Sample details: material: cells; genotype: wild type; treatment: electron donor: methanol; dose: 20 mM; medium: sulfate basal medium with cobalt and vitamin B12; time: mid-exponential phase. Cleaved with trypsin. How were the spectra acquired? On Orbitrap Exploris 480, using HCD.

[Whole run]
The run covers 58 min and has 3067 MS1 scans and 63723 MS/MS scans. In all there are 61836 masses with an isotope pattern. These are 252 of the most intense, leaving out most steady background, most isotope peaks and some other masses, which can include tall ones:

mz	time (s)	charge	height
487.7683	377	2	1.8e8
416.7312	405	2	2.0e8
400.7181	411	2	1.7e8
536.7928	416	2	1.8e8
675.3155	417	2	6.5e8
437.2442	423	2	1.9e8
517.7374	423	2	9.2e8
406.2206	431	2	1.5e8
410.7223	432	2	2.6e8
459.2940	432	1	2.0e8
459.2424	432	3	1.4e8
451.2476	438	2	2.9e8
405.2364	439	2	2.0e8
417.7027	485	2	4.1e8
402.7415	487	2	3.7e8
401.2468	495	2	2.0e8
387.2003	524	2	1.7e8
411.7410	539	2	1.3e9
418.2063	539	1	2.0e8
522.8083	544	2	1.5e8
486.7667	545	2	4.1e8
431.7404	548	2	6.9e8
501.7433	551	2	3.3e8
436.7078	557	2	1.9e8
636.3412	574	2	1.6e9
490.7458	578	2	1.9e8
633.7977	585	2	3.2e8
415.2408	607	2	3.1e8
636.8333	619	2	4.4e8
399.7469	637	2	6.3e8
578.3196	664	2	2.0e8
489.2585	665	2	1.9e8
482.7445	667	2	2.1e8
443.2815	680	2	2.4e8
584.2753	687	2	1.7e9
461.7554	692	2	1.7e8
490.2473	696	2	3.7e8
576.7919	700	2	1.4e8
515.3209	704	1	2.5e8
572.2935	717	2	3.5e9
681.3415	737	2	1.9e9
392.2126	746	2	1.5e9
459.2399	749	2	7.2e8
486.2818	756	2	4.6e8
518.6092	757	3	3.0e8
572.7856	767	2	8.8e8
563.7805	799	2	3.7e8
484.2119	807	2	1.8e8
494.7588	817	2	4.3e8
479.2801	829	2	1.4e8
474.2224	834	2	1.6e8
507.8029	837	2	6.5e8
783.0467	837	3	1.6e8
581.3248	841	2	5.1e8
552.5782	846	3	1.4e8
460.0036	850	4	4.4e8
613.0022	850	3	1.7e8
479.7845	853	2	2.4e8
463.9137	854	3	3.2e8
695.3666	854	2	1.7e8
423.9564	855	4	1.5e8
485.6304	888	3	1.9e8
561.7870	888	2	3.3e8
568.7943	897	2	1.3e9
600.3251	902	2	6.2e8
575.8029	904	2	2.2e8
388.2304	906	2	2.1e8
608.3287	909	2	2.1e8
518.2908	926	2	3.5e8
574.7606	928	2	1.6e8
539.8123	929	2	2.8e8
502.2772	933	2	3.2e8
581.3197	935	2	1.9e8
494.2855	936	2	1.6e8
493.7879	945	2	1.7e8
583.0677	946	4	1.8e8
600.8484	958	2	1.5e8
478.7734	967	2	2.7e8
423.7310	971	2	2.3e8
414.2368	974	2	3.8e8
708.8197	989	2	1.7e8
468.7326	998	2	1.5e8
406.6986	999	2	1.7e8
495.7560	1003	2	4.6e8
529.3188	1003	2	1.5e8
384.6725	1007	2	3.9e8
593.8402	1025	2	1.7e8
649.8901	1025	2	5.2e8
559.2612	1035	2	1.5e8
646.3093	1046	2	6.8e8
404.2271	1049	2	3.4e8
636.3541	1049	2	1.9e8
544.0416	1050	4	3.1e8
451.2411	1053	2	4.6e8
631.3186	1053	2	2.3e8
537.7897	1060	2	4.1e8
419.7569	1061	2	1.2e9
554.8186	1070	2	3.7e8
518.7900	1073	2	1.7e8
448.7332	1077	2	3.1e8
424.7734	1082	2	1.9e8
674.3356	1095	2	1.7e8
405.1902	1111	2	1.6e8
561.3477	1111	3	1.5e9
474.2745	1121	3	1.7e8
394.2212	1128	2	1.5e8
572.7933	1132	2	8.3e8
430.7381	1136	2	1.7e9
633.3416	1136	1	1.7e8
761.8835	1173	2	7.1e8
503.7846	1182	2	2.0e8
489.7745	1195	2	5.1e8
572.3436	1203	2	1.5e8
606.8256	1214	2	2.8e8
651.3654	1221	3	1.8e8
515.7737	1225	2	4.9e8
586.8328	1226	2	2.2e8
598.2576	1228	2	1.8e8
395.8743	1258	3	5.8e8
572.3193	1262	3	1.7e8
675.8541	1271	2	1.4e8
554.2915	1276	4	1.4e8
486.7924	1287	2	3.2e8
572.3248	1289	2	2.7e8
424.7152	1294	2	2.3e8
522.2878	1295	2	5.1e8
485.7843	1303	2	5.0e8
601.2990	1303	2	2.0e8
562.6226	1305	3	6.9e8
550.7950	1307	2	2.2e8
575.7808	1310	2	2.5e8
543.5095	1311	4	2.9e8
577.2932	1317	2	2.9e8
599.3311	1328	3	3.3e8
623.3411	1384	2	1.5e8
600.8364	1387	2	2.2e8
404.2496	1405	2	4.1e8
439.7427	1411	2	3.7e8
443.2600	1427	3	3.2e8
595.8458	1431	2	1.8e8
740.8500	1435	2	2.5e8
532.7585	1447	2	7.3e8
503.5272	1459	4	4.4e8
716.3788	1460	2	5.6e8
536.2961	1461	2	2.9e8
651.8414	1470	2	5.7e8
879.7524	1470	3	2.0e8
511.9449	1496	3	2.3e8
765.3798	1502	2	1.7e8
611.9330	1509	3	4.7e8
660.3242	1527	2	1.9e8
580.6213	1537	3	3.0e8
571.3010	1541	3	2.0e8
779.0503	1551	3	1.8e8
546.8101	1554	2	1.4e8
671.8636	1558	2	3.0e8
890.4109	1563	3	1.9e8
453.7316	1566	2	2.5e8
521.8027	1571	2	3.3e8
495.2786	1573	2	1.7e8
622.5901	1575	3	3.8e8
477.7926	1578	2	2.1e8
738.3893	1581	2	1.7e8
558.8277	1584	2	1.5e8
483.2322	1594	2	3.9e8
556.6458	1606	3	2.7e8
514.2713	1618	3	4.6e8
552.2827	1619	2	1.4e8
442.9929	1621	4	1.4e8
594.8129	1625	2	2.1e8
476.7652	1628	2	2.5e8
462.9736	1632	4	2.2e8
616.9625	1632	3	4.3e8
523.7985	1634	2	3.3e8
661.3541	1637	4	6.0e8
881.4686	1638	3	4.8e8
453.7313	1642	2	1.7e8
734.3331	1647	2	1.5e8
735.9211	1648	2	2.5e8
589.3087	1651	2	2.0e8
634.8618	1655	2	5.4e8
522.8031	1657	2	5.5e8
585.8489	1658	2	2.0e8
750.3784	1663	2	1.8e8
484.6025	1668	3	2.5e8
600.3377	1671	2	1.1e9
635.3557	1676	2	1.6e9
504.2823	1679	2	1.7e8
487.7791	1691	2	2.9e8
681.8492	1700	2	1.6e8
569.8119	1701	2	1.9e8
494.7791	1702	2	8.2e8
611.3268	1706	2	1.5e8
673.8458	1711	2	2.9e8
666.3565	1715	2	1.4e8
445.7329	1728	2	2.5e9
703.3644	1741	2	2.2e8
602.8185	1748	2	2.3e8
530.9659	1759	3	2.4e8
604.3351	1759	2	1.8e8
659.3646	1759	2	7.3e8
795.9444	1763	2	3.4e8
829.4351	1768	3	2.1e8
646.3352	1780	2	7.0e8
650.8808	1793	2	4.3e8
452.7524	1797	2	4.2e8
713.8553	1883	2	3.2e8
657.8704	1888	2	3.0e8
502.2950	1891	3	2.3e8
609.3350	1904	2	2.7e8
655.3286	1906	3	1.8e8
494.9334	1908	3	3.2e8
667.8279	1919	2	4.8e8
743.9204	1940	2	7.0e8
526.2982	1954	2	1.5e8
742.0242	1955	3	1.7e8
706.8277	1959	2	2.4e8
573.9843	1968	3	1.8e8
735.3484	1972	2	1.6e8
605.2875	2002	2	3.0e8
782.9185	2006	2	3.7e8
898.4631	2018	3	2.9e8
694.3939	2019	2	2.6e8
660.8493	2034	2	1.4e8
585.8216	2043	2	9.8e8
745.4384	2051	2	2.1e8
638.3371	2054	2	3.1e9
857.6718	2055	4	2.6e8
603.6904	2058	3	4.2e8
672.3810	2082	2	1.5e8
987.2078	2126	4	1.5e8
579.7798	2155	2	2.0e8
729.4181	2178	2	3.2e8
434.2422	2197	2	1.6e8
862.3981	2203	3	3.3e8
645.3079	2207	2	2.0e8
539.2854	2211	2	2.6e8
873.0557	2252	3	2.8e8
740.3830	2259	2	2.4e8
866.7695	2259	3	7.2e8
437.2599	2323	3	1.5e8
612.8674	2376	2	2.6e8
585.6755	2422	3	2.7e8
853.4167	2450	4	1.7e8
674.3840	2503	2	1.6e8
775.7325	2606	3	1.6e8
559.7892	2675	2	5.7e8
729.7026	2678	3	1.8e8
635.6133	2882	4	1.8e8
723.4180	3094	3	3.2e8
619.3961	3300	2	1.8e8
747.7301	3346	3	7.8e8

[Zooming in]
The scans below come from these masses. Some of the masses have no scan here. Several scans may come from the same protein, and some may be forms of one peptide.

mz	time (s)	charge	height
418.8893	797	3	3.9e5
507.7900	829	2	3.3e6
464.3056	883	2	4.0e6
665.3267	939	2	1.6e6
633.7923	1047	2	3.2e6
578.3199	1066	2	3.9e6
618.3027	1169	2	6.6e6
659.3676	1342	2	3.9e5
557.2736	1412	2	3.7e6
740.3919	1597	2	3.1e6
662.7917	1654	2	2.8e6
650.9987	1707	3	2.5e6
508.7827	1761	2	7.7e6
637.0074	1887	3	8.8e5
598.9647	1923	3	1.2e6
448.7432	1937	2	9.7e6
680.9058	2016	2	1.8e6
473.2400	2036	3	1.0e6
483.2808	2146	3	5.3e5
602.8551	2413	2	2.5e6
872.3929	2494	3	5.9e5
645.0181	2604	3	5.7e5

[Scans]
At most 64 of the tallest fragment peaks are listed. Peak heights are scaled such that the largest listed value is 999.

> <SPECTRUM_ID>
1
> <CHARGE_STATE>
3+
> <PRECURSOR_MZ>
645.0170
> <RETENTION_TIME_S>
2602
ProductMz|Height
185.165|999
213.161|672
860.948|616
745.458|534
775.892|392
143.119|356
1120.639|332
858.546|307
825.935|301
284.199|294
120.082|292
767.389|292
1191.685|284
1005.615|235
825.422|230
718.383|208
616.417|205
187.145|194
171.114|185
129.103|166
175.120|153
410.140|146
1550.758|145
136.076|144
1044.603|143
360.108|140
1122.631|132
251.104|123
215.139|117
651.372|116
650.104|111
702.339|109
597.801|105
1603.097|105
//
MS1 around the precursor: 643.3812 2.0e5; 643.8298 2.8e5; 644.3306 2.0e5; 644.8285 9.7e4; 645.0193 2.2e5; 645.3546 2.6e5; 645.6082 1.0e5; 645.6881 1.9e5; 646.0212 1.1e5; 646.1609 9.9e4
Peptide: VLAVDDEADFIETLVKR 99%
Fragment matches: {"imm(F)": 120.082, "internal AV-28": 143.119, "internal AV": 171.114, "y1": 175.120, "a2": 185.165, "internal TL-28": 187.145, "b2": 213.161, "internal TL": 215.139, "b3": 284.199, "internal DDE": 360.108, "y5": 616.417, "y12(2+)": 718.383, "y6": 745.458, "y13-17(2+)": 767.389, "y13(2+)": 775.892, "y14(2+)": 825.422, "y7": 858.546, "y15(2+)": 860.948, "y8": 1005.615, "y9": 1120.639, "y10": 1191.685, "y13": 1550.758}

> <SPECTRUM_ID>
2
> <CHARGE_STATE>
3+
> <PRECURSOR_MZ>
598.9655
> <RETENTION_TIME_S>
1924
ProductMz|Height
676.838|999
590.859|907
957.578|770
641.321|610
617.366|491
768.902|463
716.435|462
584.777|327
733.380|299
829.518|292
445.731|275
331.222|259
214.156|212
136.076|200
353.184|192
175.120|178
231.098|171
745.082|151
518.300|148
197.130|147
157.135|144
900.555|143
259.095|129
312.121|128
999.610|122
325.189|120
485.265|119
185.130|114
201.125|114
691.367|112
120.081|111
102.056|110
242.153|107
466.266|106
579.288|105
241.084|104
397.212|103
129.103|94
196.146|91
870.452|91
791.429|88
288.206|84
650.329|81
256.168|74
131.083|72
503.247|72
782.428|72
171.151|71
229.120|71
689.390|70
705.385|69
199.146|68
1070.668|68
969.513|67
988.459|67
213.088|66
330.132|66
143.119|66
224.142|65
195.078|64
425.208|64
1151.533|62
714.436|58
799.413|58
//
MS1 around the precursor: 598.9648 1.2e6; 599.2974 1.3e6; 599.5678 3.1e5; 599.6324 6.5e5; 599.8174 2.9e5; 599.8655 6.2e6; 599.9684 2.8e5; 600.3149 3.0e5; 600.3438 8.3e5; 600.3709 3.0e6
Peptide: EEALALYDMEAIDRR 99%
Fragment matches: {"a1": 102.056, "imm(Y)": 136.076, "y1": 175.120, "a2": 231.098, "b2-18": 241.084, "internal ALA": 256.168, "b2": 259.095, "b3-18": 312.121, "b3": 330.132, "y2": 331.222, "b4-18": 425.208, "y7(2+)": 445.731, "y8(2+)": 503.247, "y9(2+)": 584.777, "y10(2+)": 641.321, "y11(2+)": 676.838, "y12(2+)": 733.380, "y13(2+)": 768.902, "y8-17": 988.459, "y9-17": 1151.533}
Probable second peptide in the scan: QLGALVVTELR [z=2] - b2 242.153, y2 288.206, y4 518.300, y5 617.366, y6 716.435, y7 829.518, y8 900.555, y9 957.578, y10 1070.668

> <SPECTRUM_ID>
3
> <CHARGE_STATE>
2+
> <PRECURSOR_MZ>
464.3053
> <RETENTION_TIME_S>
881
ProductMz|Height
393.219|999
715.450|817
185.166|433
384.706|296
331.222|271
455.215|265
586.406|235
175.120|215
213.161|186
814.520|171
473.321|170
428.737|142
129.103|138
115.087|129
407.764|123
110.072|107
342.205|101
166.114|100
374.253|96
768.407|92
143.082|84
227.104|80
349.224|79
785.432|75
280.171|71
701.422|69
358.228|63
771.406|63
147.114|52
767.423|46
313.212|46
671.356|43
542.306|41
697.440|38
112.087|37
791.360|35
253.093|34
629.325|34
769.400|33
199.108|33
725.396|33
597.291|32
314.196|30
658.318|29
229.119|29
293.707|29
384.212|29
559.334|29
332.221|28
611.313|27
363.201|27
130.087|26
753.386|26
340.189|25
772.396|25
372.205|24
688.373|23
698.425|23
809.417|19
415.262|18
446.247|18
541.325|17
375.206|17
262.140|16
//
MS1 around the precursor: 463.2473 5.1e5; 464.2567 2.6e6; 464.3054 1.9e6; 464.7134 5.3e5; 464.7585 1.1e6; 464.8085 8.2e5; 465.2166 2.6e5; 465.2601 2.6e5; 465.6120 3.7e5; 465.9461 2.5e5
Peptide: IVELVAKR 99%
Fragment matches: {"imm(R-17)": 112.087, "y1": 175.120, "a2": 185.166, "b2": 213.161, "internal VE": 229.119, "y5(2+)": 293.707, "b3": 342.205, "y6-18(2+)": 349.224, "y6(2+)": 358.228, "y3": 374.253, "y7(2+)": 407.764, "y4": 473.321, "y5": 586.406, "y6-18": 697.440, "y6-17": 698.425, "y6": 715.450, "y7": 814.520}

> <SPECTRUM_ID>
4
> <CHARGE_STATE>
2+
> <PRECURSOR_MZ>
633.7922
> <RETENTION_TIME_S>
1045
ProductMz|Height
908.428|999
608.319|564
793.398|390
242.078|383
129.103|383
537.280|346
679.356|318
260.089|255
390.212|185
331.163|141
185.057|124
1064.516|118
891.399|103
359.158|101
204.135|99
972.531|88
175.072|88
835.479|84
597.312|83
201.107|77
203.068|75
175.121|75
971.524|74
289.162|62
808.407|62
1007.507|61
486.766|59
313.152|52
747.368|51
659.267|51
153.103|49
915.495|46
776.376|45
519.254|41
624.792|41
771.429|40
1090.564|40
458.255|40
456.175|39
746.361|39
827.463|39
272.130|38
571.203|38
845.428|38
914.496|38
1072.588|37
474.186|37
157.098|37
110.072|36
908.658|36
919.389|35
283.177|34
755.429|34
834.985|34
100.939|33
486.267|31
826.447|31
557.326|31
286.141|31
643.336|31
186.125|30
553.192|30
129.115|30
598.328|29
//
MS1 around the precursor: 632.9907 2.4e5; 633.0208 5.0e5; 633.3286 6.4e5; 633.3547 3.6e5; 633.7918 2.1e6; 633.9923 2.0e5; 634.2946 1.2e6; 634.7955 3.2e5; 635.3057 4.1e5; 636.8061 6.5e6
Peptide: DSGVDNAAFTNR 99%
Fragment matches: {"internal GV-28": 129.103, "imm(R)": 129.115, "internal GV": 157.098, "a2": 175.072, "y1": 175.121, "b2-18": 185.057, "b2": 203.068, "b3-18": 242.078, "b3": 260.089, "y2": 289.162, "a4": 331.163, "b4": 359.158, "y3": 390.212, "b5-18": 456.175, "b5": 474.186, "y4": 537.280, "b6-17": 571.203, "y5": 608.319, "precursor-18(2+)": 624.792, "b7": 659.267, "y6": 679.356, "y7-17": 776.376, "y7": 793.398, "y8-17": 891.399, "y8": 908.428, "y10": 1064.516}

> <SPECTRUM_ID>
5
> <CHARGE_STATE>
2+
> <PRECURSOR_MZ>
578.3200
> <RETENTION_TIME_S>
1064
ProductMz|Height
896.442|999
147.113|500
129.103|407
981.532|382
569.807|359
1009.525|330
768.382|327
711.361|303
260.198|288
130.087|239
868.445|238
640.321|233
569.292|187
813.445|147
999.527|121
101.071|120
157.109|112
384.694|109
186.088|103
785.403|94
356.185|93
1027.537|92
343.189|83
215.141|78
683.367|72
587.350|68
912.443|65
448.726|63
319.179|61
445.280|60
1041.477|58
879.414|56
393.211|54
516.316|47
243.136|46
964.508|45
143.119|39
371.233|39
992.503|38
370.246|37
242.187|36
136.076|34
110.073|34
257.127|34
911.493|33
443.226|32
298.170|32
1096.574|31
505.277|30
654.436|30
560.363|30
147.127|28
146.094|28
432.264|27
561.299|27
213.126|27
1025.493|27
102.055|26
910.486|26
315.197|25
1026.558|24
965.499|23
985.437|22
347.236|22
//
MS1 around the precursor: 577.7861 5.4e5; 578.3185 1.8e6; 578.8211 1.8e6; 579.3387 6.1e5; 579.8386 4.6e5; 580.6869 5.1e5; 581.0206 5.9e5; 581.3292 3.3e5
Peptide: RWPEAAGQLK 99%
Fragment matches: {"imm(Q)": 101.071, "imm(E)": 102.055, "y1-18": 129.103, "y1-17": 130.087, "y1": 147.113, "internal GQ": 186.088, "y2-18": 242.187, "internal AGQ": 257.127, "y2": 260.198, "a2": 315.197, "b2": 343.189, "b6(2+)": 356.185, "y3-18": 370.246, "y3-17": 371.233, "b7(2+)": 384.694, "y4": 445.280, "b8(2+)": 448.726, "y5": 516.316, "b4": 569.292, "precursor-17(2+)": 569.807, "y6": 587.350, "b5": 640.321, "a6": 683.367, "b6": 711.361, "b7": 768.382, "y8": 813.445, "a8": 868.445, "b8-17": 879.414, "b8": 896.442, "y9-18": 981.532, "b9-17": 992.503, "y9": 999.527, "b9": 1009.525}

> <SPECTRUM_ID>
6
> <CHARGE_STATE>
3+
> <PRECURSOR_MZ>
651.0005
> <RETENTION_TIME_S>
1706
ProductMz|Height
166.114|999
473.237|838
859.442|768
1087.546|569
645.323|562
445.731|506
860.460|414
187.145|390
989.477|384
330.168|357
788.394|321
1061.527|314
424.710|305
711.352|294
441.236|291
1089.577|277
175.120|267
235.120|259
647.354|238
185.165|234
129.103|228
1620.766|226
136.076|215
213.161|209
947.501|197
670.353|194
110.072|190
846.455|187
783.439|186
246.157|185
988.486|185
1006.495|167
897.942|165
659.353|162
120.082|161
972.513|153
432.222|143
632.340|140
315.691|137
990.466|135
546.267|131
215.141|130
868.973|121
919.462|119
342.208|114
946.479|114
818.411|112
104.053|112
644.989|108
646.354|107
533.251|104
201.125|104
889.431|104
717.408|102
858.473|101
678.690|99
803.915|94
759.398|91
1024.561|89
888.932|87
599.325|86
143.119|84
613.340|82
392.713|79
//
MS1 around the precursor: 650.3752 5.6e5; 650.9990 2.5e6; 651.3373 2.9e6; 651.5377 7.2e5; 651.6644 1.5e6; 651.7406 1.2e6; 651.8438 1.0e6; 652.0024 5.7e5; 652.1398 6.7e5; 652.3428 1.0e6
Peptide: REEALALYDMEAIDRR 99%
Fragment matches: {"imm(M)": 104.053, "imm(Y)": 136.076, "y2(2+)": 166.114, "y1": 175.120, "y5(2+)": 315.691, "y7(2+)": 445.731, "b5": 599.325, "y5-17": 613.340, "precursor-18(3+)": 644.989, "precursor-17(3+)": 645.323, "b6": 670.353, "b7": 783.439, "b15(2+)": 888.932, "y15-17(2+)": 889.431, "y15(2+)": 897.942, "b9": 1061.527, "b14": 1620.766}

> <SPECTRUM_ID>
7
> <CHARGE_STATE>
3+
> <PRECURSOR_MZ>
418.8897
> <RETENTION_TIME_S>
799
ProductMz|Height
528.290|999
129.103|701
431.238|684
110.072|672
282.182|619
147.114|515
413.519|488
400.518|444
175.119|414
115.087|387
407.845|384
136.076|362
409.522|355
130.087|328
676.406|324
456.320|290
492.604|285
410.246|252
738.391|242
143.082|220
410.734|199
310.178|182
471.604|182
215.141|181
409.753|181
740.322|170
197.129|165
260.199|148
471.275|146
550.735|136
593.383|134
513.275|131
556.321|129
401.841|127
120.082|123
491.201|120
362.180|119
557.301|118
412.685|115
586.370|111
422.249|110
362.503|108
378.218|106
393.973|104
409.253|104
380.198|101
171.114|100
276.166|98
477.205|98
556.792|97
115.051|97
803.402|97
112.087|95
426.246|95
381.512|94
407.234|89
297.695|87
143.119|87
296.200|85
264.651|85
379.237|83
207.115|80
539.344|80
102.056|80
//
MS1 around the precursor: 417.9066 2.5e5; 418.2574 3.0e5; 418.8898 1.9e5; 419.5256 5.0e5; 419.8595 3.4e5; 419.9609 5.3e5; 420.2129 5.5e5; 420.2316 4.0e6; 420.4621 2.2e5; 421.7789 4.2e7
Peptide: AASPDHPVVAYK 90%
Fragment matches: {"imm(H)": 110.072, "a2": 115.087, "y1-18": 129.103, "y1-17": 130.087, "imm(Y)": 136.076, "b2": 143.082, "y1": 147.114, "internal PVV": 296.200, "y2": 310.178, "y7(2+)": 407.234, "y9(2+)": 513.275, "y10(2+)": 556.792, "y6": 676.406}

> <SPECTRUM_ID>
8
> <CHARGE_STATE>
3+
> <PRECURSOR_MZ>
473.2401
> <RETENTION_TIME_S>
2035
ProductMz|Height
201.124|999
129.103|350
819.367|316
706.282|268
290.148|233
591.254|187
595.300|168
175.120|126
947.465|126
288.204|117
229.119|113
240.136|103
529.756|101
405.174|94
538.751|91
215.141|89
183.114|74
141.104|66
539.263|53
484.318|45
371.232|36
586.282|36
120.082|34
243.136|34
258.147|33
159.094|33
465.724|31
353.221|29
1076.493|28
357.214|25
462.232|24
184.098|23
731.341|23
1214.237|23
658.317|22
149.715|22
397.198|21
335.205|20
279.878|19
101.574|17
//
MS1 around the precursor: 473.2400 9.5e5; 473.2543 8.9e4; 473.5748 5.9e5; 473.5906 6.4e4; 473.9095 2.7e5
Peptide: DLLEKLDWDDR 99%
Fragment matches: {"imm(W)": 159.094, "y1": 175.120, "a2": 201.124, "internal LE-28": 215.141, "b2": 229.119, "internal EK-18": 240.136, "internal LE": 243.136, "internal EK": 258.147, "y2": 290.148, "internal LEK-18": 353.221, "internal KLD": 357.214, "internal LEK": 371.232, "y9(3+)": 397.198, "y3": 405.174, "y7-17(2+)": 465.724, "internal LLEK": 484.318, "y8-18(2+)": 529.756, "y8(2+)": 538.751, "y4": 591.254, "y9(2+)": 595.300, "y5": 706.282, "y6": 819.367, "y7": 947.465}

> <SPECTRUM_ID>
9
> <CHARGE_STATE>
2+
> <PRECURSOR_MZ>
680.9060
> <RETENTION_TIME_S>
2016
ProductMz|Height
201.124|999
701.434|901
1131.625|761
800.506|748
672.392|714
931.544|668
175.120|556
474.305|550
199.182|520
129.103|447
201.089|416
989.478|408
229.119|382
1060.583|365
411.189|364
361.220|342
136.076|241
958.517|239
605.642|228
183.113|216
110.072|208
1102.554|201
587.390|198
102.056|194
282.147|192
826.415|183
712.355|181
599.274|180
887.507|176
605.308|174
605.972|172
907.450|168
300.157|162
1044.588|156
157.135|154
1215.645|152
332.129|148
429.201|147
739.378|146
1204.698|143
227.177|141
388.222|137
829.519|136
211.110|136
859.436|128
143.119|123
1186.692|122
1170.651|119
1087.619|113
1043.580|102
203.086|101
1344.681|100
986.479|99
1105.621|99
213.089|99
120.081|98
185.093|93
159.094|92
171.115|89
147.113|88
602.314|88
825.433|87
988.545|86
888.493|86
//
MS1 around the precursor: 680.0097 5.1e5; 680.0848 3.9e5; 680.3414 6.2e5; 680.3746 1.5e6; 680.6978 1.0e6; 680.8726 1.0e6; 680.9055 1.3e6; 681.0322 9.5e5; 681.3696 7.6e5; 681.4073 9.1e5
Peptide: RVFELLETVVR 99%
Fragment matches: {"imm(E)": 102.056, "imm(F)": 120.081, "y1": 175.120, "y4": 474.305, "precursor-17(2+)": 672.392, "y7": 829.519, "b7": 887.507, "b8": 988.545, "b9": 1087.619, "y9": 1105.621, "b10": 1186.692, "y10": 1204.698}
Probable second peptide in the scan: LLPDGSLELIYSHDVGPSK [z=3] - y1 147.113, b2 227.177, y4 388.222, y6 602.314, y7 739.378, b8 825.433, y8 826.415, y9 989.478, y10 1102.554, y11 1215.645, y12 1344.681

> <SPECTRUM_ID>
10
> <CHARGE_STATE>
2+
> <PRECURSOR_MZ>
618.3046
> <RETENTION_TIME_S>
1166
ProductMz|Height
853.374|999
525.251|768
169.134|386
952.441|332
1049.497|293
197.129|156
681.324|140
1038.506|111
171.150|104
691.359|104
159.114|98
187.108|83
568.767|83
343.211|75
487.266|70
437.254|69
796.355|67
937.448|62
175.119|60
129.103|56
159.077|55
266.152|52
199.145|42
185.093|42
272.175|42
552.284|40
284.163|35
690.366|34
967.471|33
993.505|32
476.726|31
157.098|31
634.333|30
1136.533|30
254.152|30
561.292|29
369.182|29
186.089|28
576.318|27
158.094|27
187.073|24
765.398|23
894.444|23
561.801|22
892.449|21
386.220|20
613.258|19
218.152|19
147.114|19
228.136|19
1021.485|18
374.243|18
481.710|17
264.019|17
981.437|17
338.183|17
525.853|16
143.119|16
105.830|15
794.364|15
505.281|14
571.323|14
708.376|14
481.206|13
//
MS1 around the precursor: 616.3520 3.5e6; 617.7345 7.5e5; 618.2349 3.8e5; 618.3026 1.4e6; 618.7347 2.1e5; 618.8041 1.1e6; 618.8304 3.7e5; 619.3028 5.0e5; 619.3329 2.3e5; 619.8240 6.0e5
Peptide: VSPVGDEDVYR 99%
Fragment matches: {"internal VG-28": 129.103, "internal VG": 157.098, "y1-17": 158.094, "a2": 159.114, "internal PV-28": 169.134, "y1": 175.119, "internal SP": 185.093, "b2": 187.108, "internal PV": 197.129, "internal PVG": 254.152, "b3-18": 266.152, "b3": 284.163, "y2": 338.183, "internal PVGD": 369.182, "y3": 437.254, "y8(2+)": 476.726, "y9(2+)": 525.251, "y4": 552.284, "y10(2+)": 568.767, "y5": 681.324, "y6": 796.355, "y7": 853.374, "y8": 952.441, "y9": 1049.497, "y10": 1136.533}
Probable second peptide in the scan: VVANYNAMGVAK [z=2] - y1 147.114, b2 199.145, y2 218.152, y4 374.243, y5 505.281, y6 576.318, y7 690.366, y9 967.471, y10 1038.506

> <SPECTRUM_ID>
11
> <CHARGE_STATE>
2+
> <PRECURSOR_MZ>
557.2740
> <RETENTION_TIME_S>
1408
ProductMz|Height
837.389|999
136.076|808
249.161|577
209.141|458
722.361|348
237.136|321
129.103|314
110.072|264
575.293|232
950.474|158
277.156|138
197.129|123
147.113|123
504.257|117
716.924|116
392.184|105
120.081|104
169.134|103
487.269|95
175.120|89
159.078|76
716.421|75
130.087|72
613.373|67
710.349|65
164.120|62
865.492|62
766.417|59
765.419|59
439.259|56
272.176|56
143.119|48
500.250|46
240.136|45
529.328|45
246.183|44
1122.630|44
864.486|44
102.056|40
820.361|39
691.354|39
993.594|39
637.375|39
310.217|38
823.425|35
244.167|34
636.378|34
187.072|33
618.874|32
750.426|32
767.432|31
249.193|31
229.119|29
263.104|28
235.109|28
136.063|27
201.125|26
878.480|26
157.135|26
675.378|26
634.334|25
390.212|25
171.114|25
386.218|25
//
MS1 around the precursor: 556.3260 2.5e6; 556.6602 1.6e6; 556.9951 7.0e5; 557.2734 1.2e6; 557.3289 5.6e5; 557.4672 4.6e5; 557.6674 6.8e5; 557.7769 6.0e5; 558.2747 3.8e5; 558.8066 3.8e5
Peptide: YLDFANNTR 99%
Fragment matches: {"imm(F)": 120.081, "imm(Y)": 136.076, "y1": 175.120, "internal LD-28": 201.125, "internal LD": 229.119, "internal DF-28": 235.109, "a2": 249.161, "internal DF": 263.104, "b2": 277.156, "y3": 390.212, "b3": 392.184, "y4": 504.257, "y5": 575.293, "y6": 722.361, "b7-18": 820.361, "y7": 837.389, "y8": 950.474}

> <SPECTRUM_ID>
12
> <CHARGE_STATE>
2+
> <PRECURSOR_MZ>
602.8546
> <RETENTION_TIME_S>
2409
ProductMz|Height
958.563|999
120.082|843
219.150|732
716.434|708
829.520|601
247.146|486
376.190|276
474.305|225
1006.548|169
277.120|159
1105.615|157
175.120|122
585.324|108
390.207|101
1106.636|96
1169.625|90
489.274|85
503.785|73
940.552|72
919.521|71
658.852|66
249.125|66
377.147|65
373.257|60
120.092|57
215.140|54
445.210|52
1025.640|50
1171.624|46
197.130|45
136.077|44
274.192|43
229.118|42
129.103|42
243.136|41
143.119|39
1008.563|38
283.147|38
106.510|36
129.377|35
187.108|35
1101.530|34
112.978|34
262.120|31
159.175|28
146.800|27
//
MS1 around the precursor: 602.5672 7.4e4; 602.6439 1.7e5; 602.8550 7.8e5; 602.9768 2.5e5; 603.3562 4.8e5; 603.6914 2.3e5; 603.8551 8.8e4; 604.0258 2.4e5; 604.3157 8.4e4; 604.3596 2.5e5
Against scan 9, this peptide measures about 156.10 Da lighter. The peaks in common include scan 9's y1, y4 and y7.
Peptide: VFELLETVVR 99%
Fragment matches: {"imm(F)": 120.082, "y1": 175.120, "internal EL-28": 215.140, "a2": 219.150, "internal EL": 243.136, "b2": 247.146, "internal FE-28": 249.125, "y2": 274.192, "internal FE": 277.120, "y3": 373.257, "b3": 376.190, "internal FEL": 390.207, "y4": 474.305, "b4": 489.274, "y6": 716.434, "y7": 829.520, "y8-18": 940.552, "y8": 958.563}

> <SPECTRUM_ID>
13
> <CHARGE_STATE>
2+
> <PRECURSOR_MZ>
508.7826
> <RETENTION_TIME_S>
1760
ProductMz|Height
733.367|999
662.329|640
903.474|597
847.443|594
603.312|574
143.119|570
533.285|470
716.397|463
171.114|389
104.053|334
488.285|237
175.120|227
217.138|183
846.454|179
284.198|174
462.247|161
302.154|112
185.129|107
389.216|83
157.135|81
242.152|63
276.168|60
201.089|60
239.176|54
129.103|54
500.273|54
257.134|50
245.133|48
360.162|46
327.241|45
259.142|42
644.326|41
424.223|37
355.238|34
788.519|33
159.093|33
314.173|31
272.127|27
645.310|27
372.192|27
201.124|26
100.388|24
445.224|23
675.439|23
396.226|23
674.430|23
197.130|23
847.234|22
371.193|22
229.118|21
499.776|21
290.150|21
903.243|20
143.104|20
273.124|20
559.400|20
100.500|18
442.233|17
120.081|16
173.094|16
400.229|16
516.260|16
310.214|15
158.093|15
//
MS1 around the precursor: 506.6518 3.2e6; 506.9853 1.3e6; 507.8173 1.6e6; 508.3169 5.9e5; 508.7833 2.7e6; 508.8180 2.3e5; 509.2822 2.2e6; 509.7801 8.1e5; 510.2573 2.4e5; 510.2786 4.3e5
Peptide: LGLAEAWTR 99%
Fragment matches: {"a2": 143.119, "internal LA-28": 157.135, "y1-17": 158.093, "imm(W)": 159.093, "b2": 171.114, "internal AE-28": 173.094, "y1": 175.120, "internal LA": 185.129, "internal AE": 201.089, "internal GLA": 242.152, "y2-17": 259.142, "internal AEA": 272.127, "y2": 276.168, "b3": 284.198, "internal LAE": 314.173, "a4": 327.241, "b4": 355.238, "internal GLAE": 371.193, "y3-17": 445.224, "y3": 462.247, "precursor-18(2+)": 499.776, "precursor-17(2+)": 500.273, "y4-17": 516.260, "y4": 533.285, "y5": 662.329, "y6": 733.367, "y7": 846.454, "y8": 903.474}

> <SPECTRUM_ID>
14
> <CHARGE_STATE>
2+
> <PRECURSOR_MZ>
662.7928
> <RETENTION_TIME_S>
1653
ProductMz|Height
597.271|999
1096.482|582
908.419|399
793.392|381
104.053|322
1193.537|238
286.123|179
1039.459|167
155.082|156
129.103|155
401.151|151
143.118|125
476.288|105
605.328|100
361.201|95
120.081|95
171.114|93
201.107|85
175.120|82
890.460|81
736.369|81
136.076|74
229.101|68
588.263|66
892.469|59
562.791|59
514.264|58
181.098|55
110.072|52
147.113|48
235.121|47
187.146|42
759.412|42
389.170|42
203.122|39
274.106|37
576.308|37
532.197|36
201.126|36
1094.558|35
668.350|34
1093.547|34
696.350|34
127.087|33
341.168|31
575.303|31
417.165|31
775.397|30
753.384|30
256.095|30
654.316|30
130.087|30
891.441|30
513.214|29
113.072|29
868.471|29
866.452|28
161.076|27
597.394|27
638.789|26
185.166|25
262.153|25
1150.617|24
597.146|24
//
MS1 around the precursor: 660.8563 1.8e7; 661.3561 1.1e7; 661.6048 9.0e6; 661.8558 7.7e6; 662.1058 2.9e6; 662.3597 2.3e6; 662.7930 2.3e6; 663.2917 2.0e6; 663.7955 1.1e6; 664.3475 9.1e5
Peptide: MPGMDGMETLSR 99%
Fragment matches: {"imm(M)": 104.053, "internal PG-28": 127.087, "internal PG": 155.082, "y1": 175.120, "a2": 201.107, "internal LS": 201.126, "b2": 229.101, "y2": 262.153, "b3": 286.123, "a4": 389.170, "internal PGMD": 401.151, "b4": 417.165, "y4": 476.288, "b5": 532.197, "y11-18(2+)": 588.263, "y11(2+)": 597.271, "y5": 605.328, "y6": 736.369, "y7": 793.392, "y8": 908.419, "y9": 1039.459, "y10": 1096.482, "y11": 1193.537}

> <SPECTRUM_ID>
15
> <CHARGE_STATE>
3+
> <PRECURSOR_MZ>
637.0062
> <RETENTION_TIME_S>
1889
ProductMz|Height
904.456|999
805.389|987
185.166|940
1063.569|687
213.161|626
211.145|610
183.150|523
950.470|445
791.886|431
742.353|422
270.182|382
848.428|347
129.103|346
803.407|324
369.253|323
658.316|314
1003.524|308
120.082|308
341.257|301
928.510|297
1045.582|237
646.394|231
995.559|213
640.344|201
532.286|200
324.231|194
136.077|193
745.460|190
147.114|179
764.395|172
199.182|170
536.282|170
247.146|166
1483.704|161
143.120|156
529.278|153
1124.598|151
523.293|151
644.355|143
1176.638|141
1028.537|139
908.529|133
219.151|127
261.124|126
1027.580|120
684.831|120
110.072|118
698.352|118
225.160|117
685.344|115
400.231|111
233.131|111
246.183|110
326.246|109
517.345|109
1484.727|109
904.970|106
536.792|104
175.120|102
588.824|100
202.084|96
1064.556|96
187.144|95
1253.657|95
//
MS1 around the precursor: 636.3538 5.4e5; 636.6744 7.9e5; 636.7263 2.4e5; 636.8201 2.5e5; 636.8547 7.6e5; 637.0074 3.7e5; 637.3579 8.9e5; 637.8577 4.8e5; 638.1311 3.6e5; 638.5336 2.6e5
Peptide: VLLVDDEESYVETLRK with an M+1 precursor 99%
Fragment matches: {"y1-18": 129.103, "imm(Y)": 136.077, "y1": 147.114, "a2": 185.166, "b2": 213.161, "b3": 326.246, "y4": 517.345, "y5": 646.394, "y11(2+)": 684.831, "y12(2+)": 742.353, "y6": 745.460, "y13(2+)": 791.886, "y14(2+)": 848.428, "y15(2+)": 904.970, "y7": 908.529, "y8": 995.559, "y9": 1124.598, "y10": 1253.657, "y12": 1483.704}

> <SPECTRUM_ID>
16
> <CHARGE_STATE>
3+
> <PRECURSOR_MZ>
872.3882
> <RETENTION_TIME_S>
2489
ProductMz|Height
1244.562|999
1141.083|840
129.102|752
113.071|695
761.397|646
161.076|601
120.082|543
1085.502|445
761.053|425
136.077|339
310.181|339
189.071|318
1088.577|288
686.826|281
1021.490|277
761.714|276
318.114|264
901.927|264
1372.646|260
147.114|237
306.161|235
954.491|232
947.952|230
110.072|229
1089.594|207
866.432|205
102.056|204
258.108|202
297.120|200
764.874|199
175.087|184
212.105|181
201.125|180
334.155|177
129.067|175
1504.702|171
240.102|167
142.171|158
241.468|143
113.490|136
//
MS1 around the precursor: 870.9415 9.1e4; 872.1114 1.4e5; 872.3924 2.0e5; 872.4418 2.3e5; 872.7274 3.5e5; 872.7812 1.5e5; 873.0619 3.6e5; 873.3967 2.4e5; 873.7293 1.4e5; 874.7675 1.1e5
Peptide: GMEQGAFDYLMKPAEMDDLYYK 90%
Fragment matches: {"imm(E)": 102.056, "imm(F)": 120.082, "y1-18": 129.102, "imm(Y)": 136.077, "y1": 147.114, "a2": 161.076, "b2": 189.071, "y2": 310.181, "b3": 318.114, "y11(2+)": 686.826, "y15(2+)": 947.952, "y16(2+)": 1021.490, "y18(2+)": 1085.502, "y10": 1244.562, "y11": 1372.646}

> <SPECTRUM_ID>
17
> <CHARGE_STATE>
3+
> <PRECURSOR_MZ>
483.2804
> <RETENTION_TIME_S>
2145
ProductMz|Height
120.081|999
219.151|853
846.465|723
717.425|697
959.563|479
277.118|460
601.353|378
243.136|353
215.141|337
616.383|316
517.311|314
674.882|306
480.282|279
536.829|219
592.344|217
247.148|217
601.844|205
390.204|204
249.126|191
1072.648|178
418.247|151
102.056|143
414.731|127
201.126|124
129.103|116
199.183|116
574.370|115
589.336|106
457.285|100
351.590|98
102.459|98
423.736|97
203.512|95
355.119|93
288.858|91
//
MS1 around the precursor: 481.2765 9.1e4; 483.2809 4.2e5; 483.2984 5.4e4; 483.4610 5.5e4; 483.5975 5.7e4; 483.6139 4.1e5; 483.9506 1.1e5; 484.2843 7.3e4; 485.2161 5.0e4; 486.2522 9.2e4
Compared with scan 12, the neutral mass is about 243.12 Da heavier. Shared peaks include that scan's b2. Shifted by that mass: that scan's y1 to 418.247 (y3 here), y2 to 517.311 (y4 here), y3 to 616.383 (y5 here), y4 to 717.425 (y6 here), y6 to 959.563 (y8 here).
Peptide: VFELLETVVRDK 99%
Fragment matches: {"imm(E)": 102.056, "imm(F)": 120.081, "y1-18": 129.103, "internal TV": 201.126, "internal EL-28": 215.141, "a2": 219.151, "internal EL": 243.136, "b2": 247.148, "internal FE-28": 249.126, "internal FE": 277.118, "internal FEL": 390.204, "y7-18(2+)": 414.731, "y3": 418.247, "y7(2+)": 423.736, "y8(2+)": 480.282, "y4": 517.311, "y9(2+)": 536.829, "y10-18(2+)": 592.344, "y10(2+)": 601.353, "y5": 616.383, "y11(2+)": 674.882, "y6": 717.425, "y7": 846.465, "y8": 959.563, "y9": 1072.648}

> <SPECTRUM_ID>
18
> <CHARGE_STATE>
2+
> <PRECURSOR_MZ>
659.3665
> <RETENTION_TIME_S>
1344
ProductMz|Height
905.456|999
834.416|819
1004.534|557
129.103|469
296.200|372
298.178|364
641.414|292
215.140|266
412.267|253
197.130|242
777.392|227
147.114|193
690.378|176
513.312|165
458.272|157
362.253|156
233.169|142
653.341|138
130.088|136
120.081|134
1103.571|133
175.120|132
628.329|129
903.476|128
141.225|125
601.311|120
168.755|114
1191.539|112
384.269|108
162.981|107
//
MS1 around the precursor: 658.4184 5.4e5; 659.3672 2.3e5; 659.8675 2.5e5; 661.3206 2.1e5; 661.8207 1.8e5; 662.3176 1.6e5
Peptide: LTVVAGSTMPVSR 99%
Fragment matches: {"y1": 175.120, "b2-18": 197.130, "b2": 215.140, "b3-18": 296.200, "y4": 458.272, "y7": 777.392, "y8": 834.416, "y9": 905.456, "y10": 1004.534, "y11": 1103.571}

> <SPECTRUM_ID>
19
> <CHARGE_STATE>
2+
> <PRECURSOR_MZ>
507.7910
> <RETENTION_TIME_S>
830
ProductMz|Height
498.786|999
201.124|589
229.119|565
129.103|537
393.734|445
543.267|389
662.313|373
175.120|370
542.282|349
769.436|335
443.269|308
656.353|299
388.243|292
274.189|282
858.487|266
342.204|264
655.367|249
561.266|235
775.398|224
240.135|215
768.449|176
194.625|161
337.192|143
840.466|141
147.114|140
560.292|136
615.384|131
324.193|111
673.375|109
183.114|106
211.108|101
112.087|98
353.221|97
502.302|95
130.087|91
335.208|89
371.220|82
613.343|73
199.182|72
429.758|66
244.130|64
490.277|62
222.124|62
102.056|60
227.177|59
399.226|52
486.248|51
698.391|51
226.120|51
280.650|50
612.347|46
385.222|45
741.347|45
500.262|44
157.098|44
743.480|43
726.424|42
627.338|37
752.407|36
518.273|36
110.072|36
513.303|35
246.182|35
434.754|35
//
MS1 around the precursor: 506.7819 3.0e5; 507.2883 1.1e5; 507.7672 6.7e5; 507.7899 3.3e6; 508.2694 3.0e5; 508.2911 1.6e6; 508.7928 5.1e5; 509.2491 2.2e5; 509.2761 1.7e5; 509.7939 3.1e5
Peptide: EVLLGDGRR 85%
Fragment matches: {"a1": 102.056, "imm(R-17)": 112.087, "y1": 175.120, "internal LL-28": 199.182, "a2": 201.124, "b2-18": 211.108, "internal LL": 227.177, "b2": 229.119, "y5(2+)": 280.650, "b3-18": 324.193, "y6(2+)": 337.192, "b3": 342.204, "y3-17": 371.220, "y7-17(2+)": 385.222, "y3": 388.243, "y7(2+)": 393.734, "internal LLGD": 399.226, "y8-17(2+)": 434.754, "y8(2+)": 443.269, "y4-17": 486.248, "precursor-18(2+)": 498.786, "y5-18": 542.282, "y5-17": 543.267, "y5": 560.292, "b6": 627.338, "y6-18": 655.367, "y6-17": 656.353, "y6": 673.375, "y7-18": 768.449, "y7-17": 769.436, "b8": 840.466}
Probable second peptide in the scan: GVDKLANAVK [z=2] - y1 147.114, b2 157.098, y2 246.182, y5 502.302, b5 513.303, y6 615.384, b7 698.391, y7 743.480

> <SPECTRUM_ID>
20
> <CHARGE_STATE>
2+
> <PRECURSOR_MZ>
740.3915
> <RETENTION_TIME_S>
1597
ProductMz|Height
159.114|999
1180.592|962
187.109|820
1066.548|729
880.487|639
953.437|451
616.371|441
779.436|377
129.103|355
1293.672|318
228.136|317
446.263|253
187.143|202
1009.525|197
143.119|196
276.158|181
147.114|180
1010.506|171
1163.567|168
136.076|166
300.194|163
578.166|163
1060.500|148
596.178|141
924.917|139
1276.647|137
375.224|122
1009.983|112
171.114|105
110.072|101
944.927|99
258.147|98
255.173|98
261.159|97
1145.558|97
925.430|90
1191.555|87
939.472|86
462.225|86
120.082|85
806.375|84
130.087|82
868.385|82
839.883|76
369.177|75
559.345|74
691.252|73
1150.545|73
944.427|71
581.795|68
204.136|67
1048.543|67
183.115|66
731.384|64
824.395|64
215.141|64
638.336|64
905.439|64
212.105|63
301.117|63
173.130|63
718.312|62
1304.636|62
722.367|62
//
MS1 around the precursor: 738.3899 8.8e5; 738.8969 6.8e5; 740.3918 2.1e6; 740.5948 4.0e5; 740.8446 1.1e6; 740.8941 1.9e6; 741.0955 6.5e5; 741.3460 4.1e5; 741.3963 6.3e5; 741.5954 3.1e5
Peptide: SVINGETYGLAVEK 99%
Fragment matches: {"y1-18": 129.103, "y1-17": 130.087, "imm(Y)": 136.076, "internal GL-28": 143.119, "y1": 147.114, "a2": 159.114, "internal GL": 171.114, "b2": 187.109, "internal IN": 228.136, "y2-18": 258.147, "y2": 276.158, "b3": 300.194, "internal NGE": 301.117, "y3": 375.224, "y4": 446.263, "y5": 559.345, "y11-18(2+)": 581.795, "y6": 616.371, "y12-18(2+)": 638.336, "precursor-18(2+)": 731.384, "y7": 779.436, "y8": 880.487, "y9": 1009.525, "y10-18": 1048.543, "y10": 1066.548, "y11-17": 1163.567, "y11": 1180.592, "y12-17": 1276.647, "y12": 1293.672}

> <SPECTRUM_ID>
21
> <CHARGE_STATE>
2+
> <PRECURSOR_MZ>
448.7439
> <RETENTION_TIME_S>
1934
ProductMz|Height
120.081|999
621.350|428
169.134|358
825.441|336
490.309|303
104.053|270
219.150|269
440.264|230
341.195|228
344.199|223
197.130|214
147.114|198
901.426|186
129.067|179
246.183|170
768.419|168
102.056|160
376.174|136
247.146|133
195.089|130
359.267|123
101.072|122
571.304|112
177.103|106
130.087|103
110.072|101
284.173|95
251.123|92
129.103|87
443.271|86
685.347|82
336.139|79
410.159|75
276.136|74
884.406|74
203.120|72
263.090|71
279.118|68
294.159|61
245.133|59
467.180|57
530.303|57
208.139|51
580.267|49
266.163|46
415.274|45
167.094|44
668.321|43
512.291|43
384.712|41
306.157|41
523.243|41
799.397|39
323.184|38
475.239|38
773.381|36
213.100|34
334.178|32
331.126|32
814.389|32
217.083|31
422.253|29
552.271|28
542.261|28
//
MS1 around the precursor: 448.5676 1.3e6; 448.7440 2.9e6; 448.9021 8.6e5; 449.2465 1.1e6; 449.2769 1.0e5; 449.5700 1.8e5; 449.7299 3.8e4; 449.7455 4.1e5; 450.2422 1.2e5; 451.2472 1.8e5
Peptide: AGFMMLVK 99%
Fragment matches: {"a2": 101.072, "imm(M)": 104.053, "imm(F)": 120.081, "b2": 129.067, "y1-18": 129.103, "y1-17": 130.087, "y1": 147.114, "internal ML": 245.133, "y2": 246.183, "internal FM-28": 251.123, "internal MM": 263.090, "b3": 276.136, "internal FM": 279.118, "internal GFM": 336.139, "internal MLV": 344.199, "y3": 359.267, "internal MML": 376.174, "y6(2+)": 384.712, "internal FMM": 410.159, "internal GFMM": 467.180, "y4": 490.309, "internal FMML": 523.243, "y5": 621.350, "y6": 768.419, "y7": 825.441}

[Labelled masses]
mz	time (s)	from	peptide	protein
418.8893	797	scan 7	AASPDHPVVAYK	Phage portal protein (A0A4P6HQL3)
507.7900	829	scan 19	EVLLGDGRR	Phage portal protein (A0A4P6HQL3)
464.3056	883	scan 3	IVELVAKR	Uncharacterized protein (A0A4P6HYR1)
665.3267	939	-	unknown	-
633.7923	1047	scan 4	DSGVDNAAFTNR	Phage portal protein (A0A4P6HQL3)
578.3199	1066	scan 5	RWPEAAGQLK	Phage portal protein (A0A4P6HQL3)
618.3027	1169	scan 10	VSPVGDEDVYR	Phage portal protein (A0A4P6HQL3)
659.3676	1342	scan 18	LTVVAGSTMPVSR	Phage portal protein (A0A4P6HQL3)
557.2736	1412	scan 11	YLDFANNTR	Phage portal protein (A0A4P6HQL3)
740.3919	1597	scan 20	SVINGETYGLAVEK	Phage portal protein (A0A4P6HQL3)
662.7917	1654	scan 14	MPGMDGMETLSR	Response regulator (A0A4P6HT86)
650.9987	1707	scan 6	REEALALYDMEAIDRR	Phage portal protein (A0A4P6HQL3)
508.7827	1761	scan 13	LGLAEAWTR	Phage portal protein (A0A4P6HQL3)
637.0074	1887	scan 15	VLLVDDEESYVETLRK with an M+1 precursor	Response regulator (A0A4P6HT86)
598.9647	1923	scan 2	EEALALYDMEAIDRR	Phage portal protein (A0A4P6HQL3)
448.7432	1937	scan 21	AGFMMLVK	Uncharacterized protein (A0A4P6HYR1)
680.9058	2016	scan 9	RVFELLETVVR	Phage portal protein (A0A4P6HQL3)
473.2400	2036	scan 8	DLLEKLDWDDR	Phage portal protein (A0A4P6HQL3)
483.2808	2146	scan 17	VFELLETVVRDK	Phage portal protein (A0A4P6HQL3)
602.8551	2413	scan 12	VFELLETVVR	Phage portal protein (A0A4P6HQL3)
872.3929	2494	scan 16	GMEQGAFDYLMKPAEMDDLYYK	Response regulator (A0A4P6HT86)
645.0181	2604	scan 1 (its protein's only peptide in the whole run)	VLAVDDEADFIETLVKR	Two-component system response regulator (A0A4V0YR29) (rests on one peptide)

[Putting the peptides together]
- Scans 2, 4, 5, 6, 7, 8, 9, 10, 11, 12, 13, 17, 18, 19 and 20: 15 peptides of Phage portal protein (C3Y92_18270, A0A4P6HQL3, Solidesulfovibrio carbinolicus). These scans cover residues 21-33, 36-44, 93-103, 125-138, 192-201, 216-224, 368-379, 396-404, 429-440, 509-521 and 525-551 of its 586 residues.
- Scans 3 and 21: 2 peptides of Uncharacterized protein (C3Y92_04220, A0A4P6HYR1, Solidesulfovibrio carbinolicus). These scans cover residues 2-9 and 89-96 of its 184 residues.
- Scans 14, 15 and 16: 3 peptides of Response regulator (C3Y92_00255, A0A4P6HT86, Solidesulfovibrio carbinolicus). These scans cover residues 7-22, 58-69 and 94-115 of its 129 residues.